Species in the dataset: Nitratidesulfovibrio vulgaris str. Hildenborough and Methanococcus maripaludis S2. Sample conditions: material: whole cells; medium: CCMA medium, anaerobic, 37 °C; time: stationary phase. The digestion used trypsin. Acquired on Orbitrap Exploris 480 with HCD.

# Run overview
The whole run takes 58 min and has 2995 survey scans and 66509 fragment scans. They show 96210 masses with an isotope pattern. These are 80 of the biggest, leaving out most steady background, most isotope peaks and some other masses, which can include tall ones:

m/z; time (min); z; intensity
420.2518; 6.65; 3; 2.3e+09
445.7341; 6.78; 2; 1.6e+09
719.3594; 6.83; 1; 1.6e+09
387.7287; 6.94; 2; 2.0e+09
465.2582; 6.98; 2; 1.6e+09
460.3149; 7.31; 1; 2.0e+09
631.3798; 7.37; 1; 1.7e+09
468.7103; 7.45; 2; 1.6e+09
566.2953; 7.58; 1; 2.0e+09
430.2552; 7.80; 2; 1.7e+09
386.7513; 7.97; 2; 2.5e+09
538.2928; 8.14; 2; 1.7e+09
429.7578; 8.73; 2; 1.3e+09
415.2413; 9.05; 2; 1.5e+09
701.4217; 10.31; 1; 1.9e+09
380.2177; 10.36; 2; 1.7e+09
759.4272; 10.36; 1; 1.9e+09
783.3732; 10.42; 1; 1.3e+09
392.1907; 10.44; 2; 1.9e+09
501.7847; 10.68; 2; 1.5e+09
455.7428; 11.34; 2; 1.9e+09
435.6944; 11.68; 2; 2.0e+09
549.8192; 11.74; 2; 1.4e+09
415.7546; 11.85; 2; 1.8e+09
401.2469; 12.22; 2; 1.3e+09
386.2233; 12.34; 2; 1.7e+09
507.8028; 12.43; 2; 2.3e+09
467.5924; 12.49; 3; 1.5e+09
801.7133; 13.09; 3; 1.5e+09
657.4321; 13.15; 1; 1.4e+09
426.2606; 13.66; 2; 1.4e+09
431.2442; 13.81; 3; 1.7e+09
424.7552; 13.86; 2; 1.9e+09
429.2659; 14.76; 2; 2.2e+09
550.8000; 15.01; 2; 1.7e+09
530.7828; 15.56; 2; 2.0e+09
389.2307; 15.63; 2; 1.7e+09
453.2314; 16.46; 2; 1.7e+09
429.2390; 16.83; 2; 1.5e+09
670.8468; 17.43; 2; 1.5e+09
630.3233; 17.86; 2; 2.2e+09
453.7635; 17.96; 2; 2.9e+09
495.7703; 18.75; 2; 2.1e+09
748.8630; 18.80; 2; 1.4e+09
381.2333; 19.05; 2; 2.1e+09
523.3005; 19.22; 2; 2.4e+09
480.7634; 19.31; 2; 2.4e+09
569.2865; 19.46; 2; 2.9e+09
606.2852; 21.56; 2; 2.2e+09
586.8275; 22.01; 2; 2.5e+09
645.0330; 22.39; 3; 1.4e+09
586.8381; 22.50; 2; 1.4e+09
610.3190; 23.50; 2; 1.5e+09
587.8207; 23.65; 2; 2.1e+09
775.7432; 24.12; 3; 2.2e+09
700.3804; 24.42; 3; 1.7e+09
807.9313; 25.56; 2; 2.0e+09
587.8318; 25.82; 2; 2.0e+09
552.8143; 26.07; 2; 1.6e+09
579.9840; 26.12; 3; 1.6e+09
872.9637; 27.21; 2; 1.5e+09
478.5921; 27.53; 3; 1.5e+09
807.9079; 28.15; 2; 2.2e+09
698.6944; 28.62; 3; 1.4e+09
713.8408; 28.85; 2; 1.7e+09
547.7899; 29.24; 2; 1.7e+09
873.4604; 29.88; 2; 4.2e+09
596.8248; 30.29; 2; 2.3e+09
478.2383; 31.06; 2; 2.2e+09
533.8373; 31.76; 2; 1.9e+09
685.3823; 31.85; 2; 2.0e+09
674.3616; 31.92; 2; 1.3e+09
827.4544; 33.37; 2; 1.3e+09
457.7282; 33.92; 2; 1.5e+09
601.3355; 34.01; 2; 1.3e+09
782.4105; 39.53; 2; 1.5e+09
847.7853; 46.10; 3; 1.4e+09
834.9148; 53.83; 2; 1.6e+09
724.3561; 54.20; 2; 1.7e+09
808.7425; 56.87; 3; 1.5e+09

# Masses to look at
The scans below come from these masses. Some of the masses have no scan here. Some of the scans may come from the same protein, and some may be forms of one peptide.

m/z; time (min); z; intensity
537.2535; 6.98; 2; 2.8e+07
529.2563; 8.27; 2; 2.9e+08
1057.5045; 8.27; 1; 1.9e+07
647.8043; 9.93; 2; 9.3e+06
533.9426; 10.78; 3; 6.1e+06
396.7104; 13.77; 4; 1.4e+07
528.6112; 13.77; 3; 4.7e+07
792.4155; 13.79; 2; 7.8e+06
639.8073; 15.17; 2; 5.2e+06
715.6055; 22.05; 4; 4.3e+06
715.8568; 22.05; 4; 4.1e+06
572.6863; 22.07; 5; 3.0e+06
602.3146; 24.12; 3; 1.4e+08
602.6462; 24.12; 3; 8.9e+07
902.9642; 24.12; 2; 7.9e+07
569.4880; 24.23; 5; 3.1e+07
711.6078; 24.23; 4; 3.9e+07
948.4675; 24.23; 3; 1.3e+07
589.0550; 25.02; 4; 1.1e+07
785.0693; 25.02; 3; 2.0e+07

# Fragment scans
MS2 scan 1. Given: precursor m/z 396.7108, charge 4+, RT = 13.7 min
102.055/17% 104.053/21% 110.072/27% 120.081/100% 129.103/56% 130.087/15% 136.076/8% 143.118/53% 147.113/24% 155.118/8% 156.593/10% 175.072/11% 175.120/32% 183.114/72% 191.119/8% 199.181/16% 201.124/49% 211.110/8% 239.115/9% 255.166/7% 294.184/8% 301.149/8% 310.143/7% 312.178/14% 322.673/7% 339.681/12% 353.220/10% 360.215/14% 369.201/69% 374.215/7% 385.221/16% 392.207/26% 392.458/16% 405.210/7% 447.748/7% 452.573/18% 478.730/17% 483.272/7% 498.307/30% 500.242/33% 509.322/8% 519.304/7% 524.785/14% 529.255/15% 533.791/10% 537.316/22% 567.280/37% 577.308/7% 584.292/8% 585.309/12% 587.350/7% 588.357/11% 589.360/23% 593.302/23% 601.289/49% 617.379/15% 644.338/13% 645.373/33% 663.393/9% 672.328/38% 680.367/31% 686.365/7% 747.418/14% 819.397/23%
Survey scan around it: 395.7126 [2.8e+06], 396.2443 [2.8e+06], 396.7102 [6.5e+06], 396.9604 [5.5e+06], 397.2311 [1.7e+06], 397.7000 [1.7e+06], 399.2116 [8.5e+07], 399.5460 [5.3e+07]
Labelled peaks: y1 +R (175.120), y2 +H (312.178), y2^2 (156.593), y3 +G (369.201), y4 +M (500.242), y5 +T (601.289), y5^2 (301.149), y6 +A (672.328), y7 +F (819.397), y8^2 +H (478.730), y9^2 +T (529.255), y10^2 +K (593.302), y12^3 +GI (452.573), y12^4 (339.681), b2-H2O (211.110), b7-H2O (747.418), b7-H2O^2 (374.215), b8-H2O^2 (447.748), b10-H2O^2 (533.791), a1 (102.055), a2 (201.124), parent-H2O^4 (392.207), int TH (239.115), imm. M (104.053), imm. H (110.072), imm. F (120.081), parent-H2O^4+i (392.458)
Assignment: EVGIKTHFATMGHR
Probability correct: 99%
From: Zinc resistance-associated protein homolog (DVU_3384, Q725P0, Nitratidesulfovibrio vulgaris)

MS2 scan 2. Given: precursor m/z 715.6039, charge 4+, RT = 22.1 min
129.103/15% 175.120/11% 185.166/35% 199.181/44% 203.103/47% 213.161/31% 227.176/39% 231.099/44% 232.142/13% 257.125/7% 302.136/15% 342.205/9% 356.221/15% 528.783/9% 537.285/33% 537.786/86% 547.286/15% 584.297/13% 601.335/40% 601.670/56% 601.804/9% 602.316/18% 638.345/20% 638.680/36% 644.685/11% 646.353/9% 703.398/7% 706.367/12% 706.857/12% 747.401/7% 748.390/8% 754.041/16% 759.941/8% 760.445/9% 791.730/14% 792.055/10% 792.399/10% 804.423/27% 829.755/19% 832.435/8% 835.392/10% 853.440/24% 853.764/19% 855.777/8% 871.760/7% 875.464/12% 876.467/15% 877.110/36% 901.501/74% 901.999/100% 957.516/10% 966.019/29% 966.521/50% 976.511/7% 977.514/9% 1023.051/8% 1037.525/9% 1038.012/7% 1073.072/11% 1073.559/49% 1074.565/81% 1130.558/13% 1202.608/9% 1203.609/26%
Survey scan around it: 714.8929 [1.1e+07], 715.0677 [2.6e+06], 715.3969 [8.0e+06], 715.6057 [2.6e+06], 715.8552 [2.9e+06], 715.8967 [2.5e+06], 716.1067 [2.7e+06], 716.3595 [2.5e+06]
Labelled peaks: y1 +R (175.120), y7 (835.392), y18^2 (1037.525), y20^2 +DA (1130.558), y20^3 (754.041), y21^3 +L (791.730), y22^3 +N (829.755), y24^3 +AA (877.110), b2 +TE (231.099), b3 +A (302.136), a2 (203.103)
Assignment: TEAANLDASMQKEVGIKTHFATM[Oxidation]GHR
Probability correct: 85%
From: Zinc resistance-associated protein homolog (DVU_3384, Q725P0, Nitratidesulfovibrio vulgaris)
Probable second peptide in the scan: LIEPTAGTVTVDGR, charge 2, m/z 714.89; its peaks: b2 (227.176), y2 (232.142), b3 (356.221), y5 (547.286), y6 (646.353), y7 (747.401), y8 (804.423), y9 (875.464), y10 (976.511), y11 (1073.559), y12 (1202.608)

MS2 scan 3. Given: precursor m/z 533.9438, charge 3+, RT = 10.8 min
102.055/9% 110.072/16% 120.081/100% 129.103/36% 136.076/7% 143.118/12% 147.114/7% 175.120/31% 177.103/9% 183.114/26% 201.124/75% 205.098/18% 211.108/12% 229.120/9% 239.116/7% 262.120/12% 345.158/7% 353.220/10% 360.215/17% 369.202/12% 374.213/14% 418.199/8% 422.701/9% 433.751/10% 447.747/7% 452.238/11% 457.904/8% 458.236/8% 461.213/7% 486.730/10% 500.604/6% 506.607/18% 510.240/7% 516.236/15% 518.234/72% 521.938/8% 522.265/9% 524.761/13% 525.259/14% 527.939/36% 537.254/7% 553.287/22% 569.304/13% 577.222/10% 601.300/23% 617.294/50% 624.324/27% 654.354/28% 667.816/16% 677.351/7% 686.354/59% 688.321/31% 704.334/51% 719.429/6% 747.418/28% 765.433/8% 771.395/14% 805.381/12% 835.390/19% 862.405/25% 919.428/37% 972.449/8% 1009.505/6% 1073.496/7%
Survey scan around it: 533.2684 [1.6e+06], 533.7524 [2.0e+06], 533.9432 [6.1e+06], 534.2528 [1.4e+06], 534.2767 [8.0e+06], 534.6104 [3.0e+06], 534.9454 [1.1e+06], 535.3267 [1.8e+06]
Compared with scan 1, this peptide measures about 16.00 Da heavier. Shared peaks include scan 1's y1 and y3. Shifted by that mass, divided by the ion's charge: that scan's y4 to 516.236, y6 to 688.321, y7 to 835.390, y8^2 to 486.730, y9^2 to 537.254.
Labelled peaks: y1 +R (175.120), y3 +GH (369.202), y4 +M[Oxidation] (516.236), y6 +AT (688.321), y7 +F (835.390), y7^2 (418.199), y8 +H (972.449), y8^2 (486.730), y9 +T (1073.496), y9^2 (537.254), y10^2 +K (601.300), y12^2 +GI (686.354), y12^3 (457.904), b2 +EV (229.120), b7 (765.433), y4-CH4SO (452.238), y5-CH4SO (553.287), y6-CH4SO (624.324), y7-CH4SO (771.395), y9-CH4SO (1009.505), y10-CH4SO^2 (569.304), y12-CH4SO^2 (654.354), y12-H2O^2 (677.351), b2-H2O (211.108), b7-H2O (747.418), b7-H2O^2 (374.213), b8-H2O^2 (447.747), a1 (102.055), a2 (201.124), parent-H2O^3 (527.939), int TH (239.116), imm. H (110.072), imm. F (120.081), y12^3+i (458.236)
Assignment: EVGIKTHFATM[Oxidation]GHR
Probability correct: 99%
From: Zinc resistance-associated protein homolog (DVU_3384, Q725P0, Nitratidesulfovibrio vulgaris)
Probable second peptide in the scan: FGGTSVGNGDR, charge 2, m/z 533.75; its peaks: b2 (205.098), b3 (262.120), y4 (461.213), y5 (518.234), y7 (704.334), y8 (805.381), y9 (862.405), y10 (919.428)

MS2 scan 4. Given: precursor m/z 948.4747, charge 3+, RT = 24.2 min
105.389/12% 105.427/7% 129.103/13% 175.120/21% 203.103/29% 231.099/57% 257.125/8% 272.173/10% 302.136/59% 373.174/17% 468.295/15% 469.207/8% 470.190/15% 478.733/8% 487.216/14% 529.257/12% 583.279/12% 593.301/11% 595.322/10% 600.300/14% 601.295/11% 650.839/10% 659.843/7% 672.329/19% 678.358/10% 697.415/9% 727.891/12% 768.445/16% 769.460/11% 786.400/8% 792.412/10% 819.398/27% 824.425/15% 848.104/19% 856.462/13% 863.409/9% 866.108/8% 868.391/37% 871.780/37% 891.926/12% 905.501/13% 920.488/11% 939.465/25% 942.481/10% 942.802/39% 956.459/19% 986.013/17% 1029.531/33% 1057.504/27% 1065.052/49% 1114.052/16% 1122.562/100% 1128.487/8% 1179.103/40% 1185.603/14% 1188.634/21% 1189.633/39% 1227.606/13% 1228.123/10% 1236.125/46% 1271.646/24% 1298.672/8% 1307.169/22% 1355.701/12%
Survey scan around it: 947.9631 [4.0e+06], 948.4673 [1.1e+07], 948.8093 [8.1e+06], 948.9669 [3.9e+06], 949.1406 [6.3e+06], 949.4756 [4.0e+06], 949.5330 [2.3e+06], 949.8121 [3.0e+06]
Compared with scan 2, this peptide measures about 15.98 Da lighter. Recurring here: that scan's b2, b3 and y1. Moved by the same mass, divided by the ion's charge: scan 2's y7 to 819.398, y18^2 to 1029.531, y20^2 to 1122.562, y24^3 to 871.780.
Labelled peaks: y1 +R (175.120), y5 (601.295), y6 +A (672.329), y7 +F (819.398), y8 +H (956.459), y8^2 (478.733), y9 +T (1057.504), y9^2 (529.257), y10 +K (1185.603), y10^2 (593.301), y12 +GI (1355.701), y12^2 (678.358), y13^2 +V (727.891), y14^2 +E (792.412), y15^2 +K (856.462), y16^2 +Q (920.488), y17^2 +M (986.013), y18^2 +S (1029.531), y19^2 +A (1065.052), y20^2 +D (1122.562), y21^2 +L (1179.103), y22^2 +N (1236.125), y23^2 +A (1271.646), y23^3 (848.104), y24^2 +A (1307.169), y24^3 (871.780), b2 +TE (231.099), b3 +A (302.136), b4 +A (373.174), b5 +N (487.216), b6 +L (600.300), y20-NH3^2 (1114.052), y22-NH3^2 (1227.606), b5-H2O (469.207), b5-NH3 (470.190), b6-NH3 (583.279), a2 (203.103), parent-H2O^3 (942.481), parent-NH3^3 (942.802), int AAN (257.125)
Assignment: TEAANLDASMQKEVGIKTHFATMGHR
Probability correct: 99%
From: Zinc resistance-associated protein homolog (DVU_3384, Q725P0, Nitratidesulfovibrio vulgaris)
Probable second peptide in the scan: IGYEDEPWHATQPVPR, charge 2, m/z 947.96; its peaks: y2 (272.173), y4 (468.295), y7 (768.445), y8 (905.501), y10 (1188.634)

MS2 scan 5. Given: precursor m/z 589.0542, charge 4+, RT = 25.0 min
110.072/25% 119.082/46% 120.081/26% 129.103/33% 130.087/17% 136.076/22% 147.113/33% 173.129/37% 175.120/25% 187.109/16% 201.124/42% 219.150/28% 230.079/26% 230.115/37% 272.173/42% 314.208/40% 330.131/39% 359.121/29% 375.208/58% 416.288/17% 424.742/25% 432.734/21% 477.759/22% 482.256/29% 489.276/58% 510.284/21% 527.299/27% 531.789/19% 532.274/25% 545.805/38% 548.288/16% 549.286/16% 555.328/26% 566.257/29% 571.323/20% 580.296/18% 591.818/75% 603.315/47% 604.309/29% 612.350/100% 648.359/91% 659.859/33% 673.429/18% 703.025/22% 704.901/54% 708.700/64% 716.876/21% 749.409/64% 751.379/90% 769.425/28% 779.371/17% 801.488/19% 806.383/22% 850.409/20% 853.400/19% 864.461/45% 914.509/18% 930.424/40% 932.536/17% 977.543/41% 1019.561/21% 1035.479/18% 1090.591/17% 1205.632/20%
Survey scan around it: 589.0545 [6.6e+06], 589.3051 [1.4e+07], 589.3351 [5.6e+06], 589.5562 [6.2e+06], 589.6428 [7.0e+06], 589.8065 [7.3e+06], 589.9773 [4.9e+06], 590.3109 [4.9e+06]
Labelled peaks: y1 +K (147.113), y4 +VGI (416.288), y6 +KE (673.429), y7 +Q (801.488), y8 +M (932.536), y9 +S (1019.561), y9^2 (510.284), y10 +A (1090.591), y10^2 (545.805), y11 +D (1205.632), y11^2 (603.315), y12^2 +L (659.859), y13^2 +N (716.876), y19^3 (708.700), y20^3 +Q (751.379), b2 +TQ (230.115), b4 +YR (549.286), b6 +TE (779.371), b7 +A (850.409), b9 +AN (1035.479), y1-H2O (129.103), y1-NH3 (130.087), y8-H2O (914.509), imm. Y (136.076)
Assignment: TQYRTEAANLDASMQKEVGIK
Probability correct: 99%
From: Zinc resistance-associated protein homolog (DVU_3384, Q725P0, Nitratidesulfovibrio vulgaris)
Probable second peptide in the scan: SILLFEKGDR, charge 2, m/z 589.34; its peaks: y1 (175.120), b2 (201.124), b3 (314.208), y5 (604.309), y7 (864.461), y8 (977.543)

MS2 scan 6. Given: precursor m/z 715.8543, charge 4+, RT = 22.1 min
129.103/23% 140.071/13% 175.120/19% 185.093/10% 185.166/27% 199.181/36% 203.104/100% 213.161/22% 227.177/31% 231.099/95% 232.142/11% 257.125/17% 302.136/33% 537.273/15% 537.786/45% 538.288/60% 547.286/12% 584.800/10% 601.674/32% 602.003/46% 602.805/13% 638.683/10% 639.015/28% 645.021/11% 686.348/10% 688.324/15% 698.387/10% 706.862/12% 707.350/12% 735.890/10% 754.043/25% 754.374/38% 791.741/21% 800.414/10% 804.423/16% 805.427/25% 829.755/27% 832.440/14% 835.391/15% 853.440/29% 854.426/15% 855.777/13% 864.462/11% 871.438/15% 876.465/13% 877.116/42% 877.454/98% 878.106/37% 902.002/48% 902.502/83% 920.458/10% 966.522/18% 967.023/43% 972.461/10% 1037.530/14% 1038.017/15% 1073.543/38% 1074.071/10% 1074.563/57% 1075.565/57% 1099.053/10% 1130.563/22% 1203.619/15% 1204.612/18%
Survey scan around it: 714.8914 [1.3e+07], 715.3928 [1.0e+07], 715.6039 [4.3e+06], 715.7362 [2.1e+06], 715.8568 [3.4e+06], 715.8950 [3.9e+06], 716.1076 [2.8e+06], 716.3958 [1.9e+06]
Labelled peaks: y1 +R (175.120), y6 (688.324), y7 +F (835.391), y8 +H (972.461), y12^2 (686.348), y13^2 +V (735.890), y14^2 +E (800.414), y15^2 +K (864.462), y18^2 +SMQ (1037.530), y20^2 +DA (1130.563), y20^3 (754.043), y21^3 +L (791.741), y22^3 +N (829.755), y23^3 +A (853.440), y24^3 +A (877.116), b2 +TE (231.099), b3 +A (302.136), a2 (203.104), int AAN (257.125), y20^3+i (754.374), y24^3+i (877.454)
Assignment: TEAANLDASMQKEVGIKTHFATM[Oxidation]GHR with an M+1 precursor
Probability correct: 40%
Alternatives: TEAAN[Deamidated]LDASMQKEVGIKTHFATM[Oxidation]GHR 35%; TEAANLDASMQKEVGIKTHFATMGH[Oxidation]R with an M+1 precursor 15%; TEAANLDASMQ[Deamidated]KEVGIKTHFATM[Oxidation]GHR 5%
From: Zinc resistance-associated protein homolog (DVU_3384, Q725P0, Nitratidesulfovibrio vulgaris)

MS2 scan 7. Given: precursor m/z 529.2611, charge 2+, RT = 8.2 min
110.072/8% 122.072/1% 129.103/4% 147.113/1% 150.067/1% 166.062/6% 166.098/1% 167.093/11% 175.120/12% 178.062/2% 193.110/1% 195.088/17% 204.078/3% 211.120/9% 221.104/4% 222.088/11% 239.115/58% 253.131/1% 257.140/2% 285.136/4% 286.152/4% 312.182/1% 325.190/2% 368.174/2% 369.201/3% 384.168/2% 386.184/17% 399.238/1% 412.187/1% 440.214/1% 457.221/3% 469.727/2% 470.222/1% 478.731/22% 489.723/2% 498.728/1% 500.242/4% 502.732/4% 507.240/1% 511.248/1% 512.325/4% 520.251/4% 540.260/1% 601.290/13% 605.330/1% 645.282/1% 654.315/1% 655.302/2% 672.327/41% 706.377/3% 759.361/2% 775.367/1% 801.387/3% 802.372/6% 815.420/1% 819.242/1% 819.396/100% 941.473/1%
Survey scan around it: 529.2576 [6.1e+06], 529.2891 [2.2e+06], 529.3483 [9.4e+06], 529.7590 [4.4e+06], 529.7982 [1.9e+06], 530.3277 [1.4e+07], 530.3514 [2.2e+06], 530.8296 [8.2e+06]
Against scan 1, the neutral mass is about 526.31 Da lighter. Shared peaks include that scan's y1, y2, y3, y4, y5, y6, y7 and y8^2.
Labelled peaks: y1 +R (175.120), y2 +H (312.182), y3 +G (369.201), y4 +M (500.242), y5 +T (601.290), y6 +A (672.327), y7 +F (819.396), y8^2 +H (478.731), b2 +TH (239.115), b3 +F (386.184), b4 +A (457.221), y6-H2O (654.315), y6-NH3 (655.302), y7-H2O (801.387), y7-NH3 (802.372), y8-H2O^2 (469.727), y8-NH3^2 (470.222), b2-H2O (221.104), b3-H2O (368.174), b5-H2O (540.260), a2 (211.120), parent-H2O^2 (520.251), int GH-CO (167.093), int GH (195.088), int HF-CO (257.140), int HF (285.136), imm. H (110.072)
Assignment: THFATMGHR
Probability correct: 90%
From: Zinc resistance-associated protein homolog (DVU_3384, Q725P0, Nitratidesulfovibrio vulgaris)

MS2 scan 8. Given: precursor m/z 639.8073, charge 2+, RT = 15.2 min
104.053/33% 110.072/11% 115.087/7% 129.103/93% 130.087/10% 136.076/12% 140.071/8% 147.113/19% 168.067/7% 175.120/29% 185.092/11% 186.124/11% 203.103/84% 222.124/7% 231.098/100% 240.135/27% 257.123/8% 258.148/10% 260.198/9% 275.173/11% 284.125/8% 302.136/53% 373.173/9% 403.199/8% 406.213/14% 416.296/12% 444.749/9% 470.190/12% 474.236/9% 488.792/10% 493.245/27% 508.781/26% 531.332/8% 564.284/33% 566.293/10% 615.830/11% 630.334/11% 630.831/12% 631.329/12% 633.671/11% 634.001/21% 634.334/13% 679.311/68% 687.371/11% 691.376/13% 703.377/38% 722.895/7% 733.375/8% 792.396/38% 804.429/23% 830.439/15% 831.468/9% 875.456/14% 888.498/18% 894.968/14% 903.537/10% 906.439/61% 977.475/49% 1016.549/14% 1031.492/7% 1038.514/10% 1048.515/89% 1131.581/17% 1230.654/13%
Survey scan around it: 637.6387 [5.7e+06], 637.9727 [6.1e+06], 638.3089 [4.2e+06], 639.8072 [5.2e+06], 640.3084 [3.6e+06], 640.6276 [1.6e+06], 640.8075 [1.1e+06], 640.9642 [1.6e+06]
Relative to scan 4, this peptide measures about 1564.80 Da lighter. The peaks in common include scan 4's b2, b3 and b4.
Labelled peaks: y1 +K (147.113), y2 +Q (275.173), y3 +M (406.213), y4 +S (493.245), y5 +A (564.284), y6 +D (679.311), y7 +L (792.396), y8 +N (906.439), y9 +A (977.475), y10 +A (1048.515), b2 +TE (231.098), b3 +A (302.136), b4 +A (373.173), y1-H2O (129.103), y1-NH3 (130.087), y2-NH3 (258.148), y10-NH3 (1031.492), b3-H2O (284.125), b5-NH3 (470.190), a2 (203.103), int AAN (257.123), imm. M (104.053)
Assignment: TEAANLDASMQK
Probability correct: 99%
From: Zinc resistance-associated protein homolog (DVU_3384, Q725P0, Nitratidesulfovibrio vulgaris)

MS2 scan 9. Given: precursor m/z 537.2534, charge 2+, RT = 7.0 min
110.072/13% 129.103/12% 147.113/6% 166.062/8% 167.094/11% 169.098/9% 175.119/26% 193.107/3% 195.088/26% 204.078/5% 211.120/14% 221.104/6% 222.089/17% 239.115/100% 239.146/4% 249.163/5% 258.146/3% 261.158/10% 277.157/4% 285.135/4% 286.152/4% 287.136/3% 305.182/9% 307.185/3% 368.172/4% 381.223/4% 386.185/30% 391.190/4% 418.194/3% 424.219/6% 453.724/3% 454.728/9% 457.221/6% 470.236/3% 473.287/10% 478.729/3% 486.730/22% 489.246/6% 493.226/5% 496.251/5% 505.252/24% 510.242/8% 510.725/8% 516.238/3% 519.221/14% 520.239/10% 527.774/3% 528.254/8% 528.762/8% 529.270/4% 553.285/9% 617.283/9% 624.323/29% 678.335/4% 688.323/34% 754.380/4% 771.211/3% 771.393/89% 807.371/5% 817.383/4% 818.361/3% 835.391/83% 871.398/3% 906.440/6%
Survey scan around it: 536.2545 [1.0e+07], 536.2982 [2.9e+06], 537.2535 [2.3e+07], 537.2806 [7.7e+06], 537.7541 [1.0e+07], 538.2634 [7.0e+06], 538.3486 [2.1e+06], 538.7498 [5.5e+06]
Against scan 7, this peptide measures about 15.98 Da heavier. Shared peaks include that scan's b2, b3, b4 and y1. Shifted by that mass, divided by the ion's charge: scan 7's y4 to 516.238, y5 to 617.283, y6 to 688.323, y7 to 835.391, y8^2 to 486.730.
Labelled peaks: y1 +R (175.119), y4 +M[Oxidation]GH (516.238), y5 +T (617.283), y6 +A (688.323), y7 +F (835.391), y7^2 (418.194), y8^2 +H (486.730), b2 +TH (239.115), b3 +F (386.185), b4 +A (457.221), y5-CH4SO (553.285), y6-CH4SO (624.323), y7-CH4SO (771.393), y7-H2O (817.383), y7-NH3 (818.361), y8-CH4SO^2 (454.728), b2-H2O (221.104), b3-H2O (368.172), a2 (211.120), parent-CH4SO^2 (505.252), parent-H2O^2 (528.254), int GH-CO (167.094), int GH (195.088), int HF (285.135), imm. H (110.072)
Assignment: THFATM[Oxidation]GHR
Probability correct: 99%
From: Zinc resistance-associated protein homolog (DVU_3384, Q725P0, Nitratidesulfovibrio vulgaris)

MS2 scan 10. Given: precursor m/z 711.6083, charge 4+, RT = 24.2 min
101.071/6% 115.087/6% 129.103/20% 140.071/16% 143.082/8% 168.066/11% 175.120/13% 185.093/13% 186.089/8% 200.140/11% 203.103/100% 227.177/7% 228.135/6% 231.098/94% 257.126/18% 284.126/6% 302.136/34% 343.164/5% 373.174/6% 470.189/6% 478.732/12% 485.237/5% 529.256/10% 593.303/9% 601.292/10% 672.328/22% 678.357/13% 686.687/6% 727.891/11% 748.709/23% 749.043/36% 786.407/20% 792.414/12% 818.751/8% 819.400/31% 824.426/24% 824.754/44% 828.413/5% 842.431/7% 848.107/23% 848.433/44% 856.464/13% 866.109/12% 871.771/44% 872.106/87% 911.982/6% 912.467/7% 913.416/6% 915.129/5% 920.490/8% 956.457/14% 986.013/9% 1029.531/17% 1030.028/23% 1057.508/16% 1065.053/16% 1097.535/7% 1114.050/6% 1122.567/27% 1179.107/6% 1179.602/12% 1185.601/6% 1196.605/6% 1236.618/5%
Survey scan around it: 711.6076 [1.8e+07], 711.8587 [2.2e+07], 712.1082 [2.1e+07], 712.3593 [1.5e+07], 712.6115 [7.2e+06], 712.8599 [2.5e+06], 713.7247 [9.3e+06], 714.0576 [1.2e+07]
The same neutral mass as scan 4, in a different charge state and at about the same time. The peaks in common include scan 4's y15^2, y16^2, y17^2, y18^2, y19^2, y20^2, y21^2 and y24^3.
Labelled peaks: y1 +R (175.120), y5 (601.292), y6 +A (672.328), y7 +F (819.400), y8 +H (956.457), y8^2 (478.732), y9 +T (1057.508), y9^2 (529.256), y10 +K (1185.601), y10^2 (593.303), y12^2 +GI (678.357), y13^2 +V (727.891), y14^2 +E (792.414), y15^2 +K (856.464), y16^2 +Q (920.490), y17^2 +M (986.013), y18^2 +S (1029.531), y18^3 (686.687), y19^2 +A (1065.053), y20^2 +D (1122.567), y20^3 (748.709), y21^2 +L (1179.107), y21^3 (786.407), y22^3 +N (824.426), y24^3 +AA (871.771), b2 +TE (231.098), b3 +A (302.136), b4 +A (373.174), y16-NH3^2 (911.982), y20-NH3^2 (1114.050), b3-H2O (284.126), b5-NH3 (470.189), a2 (203.103), int AA-CO (115.087), int AA (143.082), int AN (186.089), int NL-CO (200.140), int NL (228.135), int AAN (257.126), int NLD (343.164), imm. Q (101.071), y20^3+i (749.043), y22^3+i (824.754), y24^3+i (872.106), y18^2+i (1030.028), y21^2+i (1179.602)
Assignment: TEAANLDASMQKEVGIKTHFATMGHR
Probability correct: 99%
From: Zinc resistance-associated protein homolog (DVU_3384, Q725P0, Nitratidesulfovibrio vulgaris)

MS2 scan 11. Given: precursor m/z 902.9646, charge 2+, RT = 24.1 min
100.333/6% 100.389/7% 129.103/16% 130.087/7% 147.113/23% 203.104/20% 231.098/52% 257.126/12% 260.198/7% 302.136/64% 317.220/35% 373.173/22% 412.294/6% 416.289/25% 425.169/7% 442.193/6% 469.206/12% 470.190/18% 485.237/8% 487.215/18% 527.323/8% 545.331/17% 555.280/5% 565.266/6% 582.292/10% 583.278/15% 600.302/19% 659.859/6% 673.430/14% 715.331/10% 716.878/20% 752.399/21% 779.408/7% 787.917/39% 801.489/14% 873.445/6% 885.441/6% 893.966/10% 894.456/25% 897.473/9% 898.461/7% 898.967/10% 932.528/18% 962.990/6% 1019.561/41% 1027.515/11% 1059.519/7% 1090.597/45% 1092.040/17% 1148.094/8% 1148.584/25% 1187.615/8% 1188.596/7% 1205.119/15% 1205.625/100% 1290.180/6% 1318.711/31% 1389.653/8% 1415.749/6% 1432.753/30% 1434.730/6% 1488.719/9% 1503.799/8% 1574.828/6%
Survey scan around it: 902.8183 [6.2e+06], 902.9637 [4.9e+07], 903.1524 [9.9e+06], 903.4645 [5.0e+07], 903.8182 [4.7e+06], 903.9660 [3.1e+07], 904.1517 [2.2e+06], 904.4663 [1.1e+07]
Relative to scan 8, this peptide measures about 526.31 Da heavier. Shared peaks include scan 8's b2, b3, b4 and y1. Moved by the same mass: scan 8's y2 to 801.489 (y7 here), y3 to 932.528 (y8 here), y4 to 1019.561 (y9 here), y5 to 1090.597 (y10 here), y6 to 1205.625 (y11 here).
Labelled peaks: y1 +K (147.113), y2 +I (260.198), y3 +G (317.220), y4 +V (416.289), y5 +E (545.331), y6 +K (673.430), y7 +Q (801.489), y8 +M (932.528), y9 +S (1019.561), y10 +A (1090.597), y11 +D (1205.625), y12 +L (1318.711), y12^2 (659.859), y13 +N (1432.753), y13^2 (716.878), y14 +A (1503.799), y14^2 (752.399), y15 +A (1574.828), y15^2 (787.917), b2 +TE (231.098), b3 +A (302.136), b4 +A (373.173), b5 +N (487.215), b6 +L (600.302), b7 +D (715.331), b14 (1488.719), y1-H2O (129.103), y1-NH3 (130.087), y5-H2O (527.323), y11-H2O (1187.615), y11-NH3 (1188.596), y15-NH3^2 (779.408), b5-H2O (469.206), b5-NH3 (470.190), b6-H2O (582.292), b6-NH3 (583.278), a2 (203.104), parent-H2O^2 (893.966), parent-NH3^2 (894.456), int AAN (257.126)
Assignment: TEAANLDASMQKEVGIK
Probability correct: 99%
From: Zinc resistance-associated protein homolog (DVU_3384, Q725P0, Nitratidesulfovibrio vulgaris)

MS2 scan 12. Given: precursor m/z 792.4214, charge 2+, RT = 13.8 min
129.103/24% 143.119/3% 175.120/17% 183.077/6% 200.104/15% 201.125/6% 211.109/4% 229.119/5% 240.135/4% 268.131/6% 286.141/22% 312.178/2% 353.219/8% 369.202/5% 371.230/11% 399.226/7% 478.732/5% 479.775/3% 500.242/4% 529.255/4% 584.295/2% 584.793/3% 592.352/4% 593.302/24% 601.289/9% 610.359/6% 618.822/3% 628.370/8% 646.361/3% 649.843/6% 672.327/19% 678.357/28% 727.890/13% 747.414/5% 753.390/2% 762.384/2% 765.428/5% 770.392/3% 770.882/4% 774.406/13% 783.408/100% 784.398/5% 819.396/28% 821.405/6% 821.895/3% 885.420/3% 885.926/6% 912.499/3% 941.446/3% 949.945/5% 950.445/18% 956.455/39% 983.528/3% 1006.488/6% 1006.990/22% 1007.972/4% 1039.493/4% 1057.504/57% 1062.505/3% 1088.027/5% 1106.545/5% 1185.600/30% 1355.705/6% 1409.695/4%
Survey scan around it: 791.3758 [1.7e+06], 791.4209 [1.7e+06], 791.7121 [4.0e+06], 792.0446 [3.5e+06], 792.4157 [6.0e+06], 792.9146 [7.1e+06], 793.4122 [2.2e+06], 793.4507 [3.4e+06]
The same neutral mass as scan 1, in a different charge state and at about the same time. Shared peaks include that scan's y3, y4, y5, y6, y7, y8^2, y9^2 and y10^2.
Labelled peaks: y1 +R (175.120), y2 +H (312.178), y3 +G (369.202), y4 +M (500.242), y5 +T (601.289), y6 +A (672.327), y7 +F (819.396), y8 +H (956.455), y8^2 (478.732), y9 +T (1057.504), y9^2 (529.255), y10 +K (1185.600), y10^2 (593.302), y11^2 +I (649.843), y12 +G (1355.705), y12^2 (678.357), y13^2 +V (727.890), b2 +EV (229.119), b3 +G (286.141), b4 +I (399.226), b6 +KT (628.370), b7 +H (765.428), b8 +F (912.499), b9 +A (983.528), b13 (1409.695), y9-H2O (1039.493), y10-H2O^2 (584.295), y10-NH3^2 (584.793), b2-H2O (211.109), b3-H2O (268.131), b6-H2O (610.359), b7-H2O (747.414), a2 (201.125), a4 (371.230), parent-H2O^2 (783.408)
Assignment: EVGIKTHFATMGHR
Probability correct: 90%
From: Zinc resistance-associated protein homolog (DVU_3384, Q725P0, Nitratidesulfovibrio vulgaris)

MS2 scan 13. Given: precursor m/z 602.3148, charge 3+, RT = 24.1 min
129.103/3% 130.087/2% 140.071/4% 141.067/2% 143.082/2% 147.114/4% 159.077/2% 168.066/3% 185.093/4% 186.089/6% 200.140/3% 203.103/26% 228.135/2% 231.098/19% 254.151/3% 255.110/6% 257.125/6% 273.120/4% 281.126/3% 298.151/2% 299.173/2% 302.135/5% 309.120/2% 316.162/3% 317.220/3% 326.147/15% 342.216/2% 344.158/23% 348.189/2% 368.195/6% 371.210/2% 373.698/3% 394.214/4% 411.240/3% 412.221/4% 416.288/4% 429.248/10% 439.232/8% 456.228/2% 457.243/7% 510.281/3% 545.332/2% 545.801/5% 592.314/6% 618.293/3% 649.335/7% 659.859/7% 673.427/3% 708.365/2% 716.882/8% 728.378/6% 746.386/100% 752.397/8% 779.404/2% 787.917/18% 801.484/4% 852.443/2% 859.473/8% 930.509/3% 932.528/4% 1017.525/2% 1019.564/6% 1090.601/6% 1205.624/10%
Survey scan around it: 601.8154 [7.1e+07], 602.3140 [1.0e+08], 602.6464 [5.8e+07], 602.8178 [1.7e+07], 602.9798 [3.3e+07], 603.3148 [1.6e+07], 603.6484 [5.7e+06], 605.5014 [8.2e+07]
The same neutral mass as scan 11, at another charge and at about the same time. The peaks in common include scan 11's y8, y9, y10, y11, y12^2, y13^2, y14^2 and y15^2.
Labelled peaks: y1 +K (147.114), y3 +GI (317.220), y4 +V (416.288), y5 +E (545.332), y6 +K (673.427), y7 +Q (801.484), y8 +M (932.528), y9 +S (1019.564), y9^2 (510.281), y10 +A (1090.601), y10^2 (545.801), y11 +D (1205.624), y12^2 +L (659.859), y13^2 +N (716.882), y14^2 +A (752.397), y15^2 +A (787.917), y16^2 +E (852.443), b2 +TE (231.098), b3 +A (302.135), y1-H2O (129.103), y1-NH3 (130.087), y13-NH3^2 (708.365), y15-NH3^2 (779.404), a2 (203.103), int AAN (257.125), int ANL (299.173)
Assignment: TEAANLDASMQKEVGIK
Probability correct: 99%
From: Zinc resistance-associated protein homolog (DVU_3384, Q725P0, Nitratidesulfovibrio vulgaris)
Probable second peptide in the scan: GGASAIPGPFGSGK, charge 2, m/z 601.81; its peaks: b3 (186.089), b4 (273.120), b5 (344.158), y4 (348.189), b6 (457.243), y6 (592.314), y7 (649.335), y8 (746.386), y9 (859.473), y10 (930.509)

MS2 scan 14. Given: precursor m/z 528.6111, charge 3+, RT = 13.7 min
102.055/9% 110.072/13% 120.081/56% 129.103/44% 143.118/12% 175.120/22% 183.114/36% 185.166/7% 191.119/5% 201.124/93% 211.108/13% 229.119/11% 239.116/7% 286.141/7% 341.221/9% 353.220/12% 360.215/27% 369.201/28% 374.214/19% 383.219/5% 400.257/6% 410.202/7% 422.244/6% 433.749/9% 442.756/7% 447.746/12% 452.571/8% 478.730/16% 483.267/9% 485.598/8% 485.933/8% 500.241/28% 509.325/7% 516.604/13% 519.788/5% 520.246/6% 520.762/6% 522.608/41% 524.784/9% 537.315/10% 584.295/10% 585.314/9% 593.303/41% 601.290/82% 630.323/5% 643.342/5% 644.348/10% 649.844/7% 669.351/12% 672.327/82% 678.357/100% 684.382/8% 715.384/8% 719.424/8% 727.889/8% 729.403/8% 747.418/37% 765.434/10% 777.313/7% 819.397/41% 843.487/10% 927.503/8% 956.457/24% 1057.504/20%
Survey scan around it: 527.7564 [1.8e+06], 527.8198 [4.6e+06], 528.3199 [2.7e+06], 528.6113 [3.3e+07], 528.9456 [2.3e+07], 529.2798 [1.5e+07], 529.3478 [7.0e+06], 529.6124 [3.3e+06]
The same neutral mass as scan 1, at another charge and at about the same time. Shared peaks include that scan's y3, y4, y5, y6, y7, y8^2, y10^2 and y12^3.
Labelled peaks: y1 +R (175.120), y3 +GH (369.201), y4 +M (500.241), y5 +T (601.290), y6 +A (672.327), y7 +F (819.397), y7^2 (410.202), y8 +H (956.457), y8^2 (478.730), y9 +T (1057.504), y10^2 +K (593.303), y11^2 +I (649.844), y12^2 +G (678.357), y12^3 (452.571), y13^2 +V (727.889), y13^3 (485.598), b2 +EV (229.119), b3 +G (286.141), b7 (765.434), b7^2 (383.219), y9-H2O^2 (520.246), y10-H2O^2 (584.295), y12-H2O^2 (669.351), b2-H2O (211.108), b7-H2O (747.418), b7-H2O^2 (374.214), b8-H2O^2 (447.746), b9-H2O^2 (483.267), a1 (102.055), a2 (201.124), parent-H2O^3 (522.608), int TH (239.116), int GIKT (400.257), imm. H (110.072), imm. F (120.081), y13^3+i (485.933)
Assignment: EVGIKTHFATMGHR
Probability correct: 99%
From: Zinc resistance-associated protein homolog (DVU_3384, Q725P0, Nitratidesulfovibrio vulgaris)

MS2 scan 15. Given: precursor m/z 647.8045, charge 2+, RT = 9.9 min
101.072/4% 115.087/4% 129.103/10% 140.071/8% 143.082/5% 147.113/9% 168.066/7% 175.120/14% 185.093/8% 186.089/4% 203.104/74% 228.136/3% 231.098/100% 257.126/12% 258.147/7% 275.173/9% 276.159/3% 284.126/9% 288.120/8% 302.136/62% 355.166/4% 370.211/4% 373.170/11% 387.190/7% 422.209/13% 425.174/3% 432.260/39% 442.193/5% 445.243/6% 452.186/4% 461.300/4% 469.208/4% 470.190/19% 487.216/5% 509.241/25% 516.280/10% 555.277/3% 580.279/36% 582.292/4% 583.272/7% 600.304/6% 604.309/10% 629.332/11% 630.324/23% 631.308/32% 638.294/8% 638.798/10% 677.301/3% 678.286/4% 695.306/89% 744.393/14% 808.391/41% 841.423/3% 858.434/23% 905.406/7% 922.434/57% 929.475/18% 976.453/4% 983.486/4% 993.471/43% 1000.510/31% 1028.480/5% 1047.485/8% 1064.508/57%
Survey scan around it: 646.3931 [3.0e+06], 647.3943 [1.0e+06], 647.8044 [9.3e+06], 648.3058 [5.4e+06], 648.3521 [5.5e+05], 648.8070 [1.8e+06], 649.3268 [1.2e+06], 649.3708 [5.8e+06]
Compared with scan 8, the neutral mass is about 15.99 Da heavier. The peaks in common include scan 8's b2, b3, b4, y1 and y2. Shifted by that mass: that scan's y3 to 422.209, y4 to 509.241, y5 to 580.279, y6 to 695.306, y7 to 808.391.
Labelled peaks: y1 +K (147.113), y2 +Q (275.173), y3 +M[Oxidation] (422.209), y4 +S (509.241), y5 +A (580.279), y6 +D (695.306), y7 +L (808.391), y8 +N (922.434), y9 +A (993.471), y10 +A (1064.508), b2 +TE (231.098), b3 +A (302.136), b4 +A (373.170), b5 +N (487.216), b6 +L (600.304), y1-H2O (129.103), y2-NH3 (258.147), y4-CH4SO (445.243), y5-CH4SO (516.280), y6-CH4SO (631.308), y6-H2O (677.301), y6-NH3 (678.286), y7-CH4SO (744.393), y8-CH4SO (858.434), y8-NH3 (905.406), y9-CH4SO (929.475), y9-NH3 (976.453), y10-CH4SO (1000.510), y10-NH3 (1047.485), b3-H2O (284.126), b4-H2O (355.166), b5-H2O (469.208), b5-NH3 (470.190), b6-H2O (582.292), b6-NH3 (583.272), a2 (203.104), parent-H2O^2 (638.798), int AA-CO (115.087), int AA (143.082), int AN (186.089), int NL (228.136), int AAN (257.126), int AANL (370.211), int LDAS (387.190), imm. Q (101.072)
Assignment: TEAANLDASM[Oxidation]QK
Probability correct: 99%
From: Zinc resistance-associated protein homolog (DVU_3384, Q725P0, Nitratidesulfovibrio vulgaris)

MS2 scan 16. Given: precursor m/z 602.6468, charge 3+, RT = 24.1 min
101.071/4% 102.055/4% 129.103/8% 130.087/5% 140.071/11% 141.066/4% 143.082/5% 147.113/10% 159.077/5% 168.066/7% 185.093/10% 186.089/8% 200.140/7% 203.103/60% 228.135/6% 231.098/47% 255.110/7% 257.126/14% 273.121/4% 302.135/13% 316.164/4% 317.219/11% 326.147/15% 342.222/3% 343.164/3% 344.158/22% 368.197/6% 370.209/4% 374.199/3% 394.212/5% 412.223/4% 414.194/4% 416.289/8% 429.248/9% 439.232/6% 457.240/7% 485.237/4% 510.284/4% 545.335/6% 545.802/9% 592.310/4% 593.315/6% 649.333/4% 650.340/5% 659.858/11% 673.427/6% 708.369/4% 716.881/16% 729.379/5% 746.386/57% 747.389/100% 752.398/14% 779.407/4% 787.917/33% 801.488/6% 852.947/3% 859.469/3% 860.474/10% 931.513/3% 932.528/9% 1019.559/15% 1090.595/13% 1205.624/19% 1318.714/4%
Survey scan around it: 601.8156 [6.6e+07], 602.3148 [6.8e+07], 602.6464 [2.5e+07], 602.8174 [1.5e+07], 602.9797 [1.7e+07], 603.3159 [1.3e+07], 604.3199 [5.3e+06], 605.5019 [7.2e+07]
Labelled peaks: y1 +K (147.113), y3 +GI (317.219), y4 +V (416.289), y5 +E (545.335), y6 +K (673.427), y7 +Q (801.488), y8 +M (932.528), y9 +S (1019.559), y9^2 (510.284), y10 +A (1090.595), y10^2 (545.802), y11 +D (1205.624), y12 +L (1318.714), y12^2 (659.858), y13^2 +N (716.881), y14^2 +A (752.398), y15^2 +A (787.917), b2 +TE (231.098), b3 +A (302.135), y1-H2O (129.103), y1-NH3 (130.087), y13-NH3^2 (708.369), y15-NH3^2 (779.407), a2 (203.103), int AS-H2O (141.066), int AA (143.082), int AS (159.077), int AN (186.089), int NL-CO (200.140), int NL (228.135), int AAN (257.126), int NLD (343.164), int AANL (370.209), imm. Q (101.071), imm. E (102.055)
Assignment: TEAANLDASMQKEVGIK with an M+1 precursor
Probability correct: 99%
From: Zinc resistance-associated protein homolog (DVU_3384, Q725P0, Nitratidesulfovibrio vulgaris)

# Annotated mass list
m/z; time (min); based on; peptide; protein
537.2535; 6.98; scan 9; THFATM[Oxidation]GHR; DVU_3384
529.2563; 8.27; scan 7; THFATMGHR; DVU_3384
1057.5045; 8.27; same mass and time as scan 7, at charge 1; THFATMGHR; DVU_3384
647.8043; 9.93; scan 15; TEAANLDASM[Oxidation]QK; DVU_3384
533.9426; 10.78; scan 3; EVGIKTHFATM[Oxidation]GHR; DVU_3384
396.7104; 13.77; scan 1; EVGIKTHFATMGHR; DVU_3384
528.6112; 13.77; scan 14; EVGIKTHFATMGHR; DVU_3384
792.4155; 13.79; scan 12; EVGIKTHFATMGHR; DVU_3384
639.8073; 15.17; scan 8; TEAANLDASMQK; DVU_3384
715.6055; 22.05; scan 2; TEAANLDASMQKEVGIKTHFATM[Oxidation]GHR; DVU_3384
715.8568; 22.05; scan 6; TEAANLDASMQKEVGIKTHFATM[Oxidation]GHR with an M+1 precursor (modification uncertain); DVU_3384
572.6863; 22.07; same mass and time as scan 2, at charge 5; TEAANLDASMQKEVGIKTHFATM[Oxidation]GHR; DVU_3384
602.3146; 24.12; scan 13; TEAANLDASMQKEVGIK; DVU_3384
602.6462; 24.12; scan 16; TEAANLDASMQKEVGIK with an M+1 precursor; DVU_3384
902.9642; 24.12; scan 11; TEAANLDASMQKEVGIK; DVU_3384
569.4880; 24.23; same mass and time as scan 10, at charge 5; TEAANLDASMQKEVGIKTHFATMGHR; DVU_3384
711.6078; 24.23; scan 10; TEAANLDASMQKEVGIKTHFATMGHR; DVU_3384
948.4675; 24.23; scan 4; TEAANLDASMQKEVGIKTHFATMGHR; DVU_3384
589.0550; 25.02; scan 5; TQYRTEAANLDASMQKEVGIK; DVU_3384
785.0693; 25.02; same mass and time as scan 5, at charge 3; TQYRTEAANLDASMQKEVGIK; DVU_3384

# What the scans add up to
- Scans 1, 2, 3, 4, 5, 6, 7, 8, 9, 10, 11, 12, 13, 14, 15 and 16: 6 peptides of Zinc resistance-associated protein homolog (DVU_3384, Q725P0, Nitratidesulfovibrio vulgaris). These scans cover residues 107-136 of its 173 residues.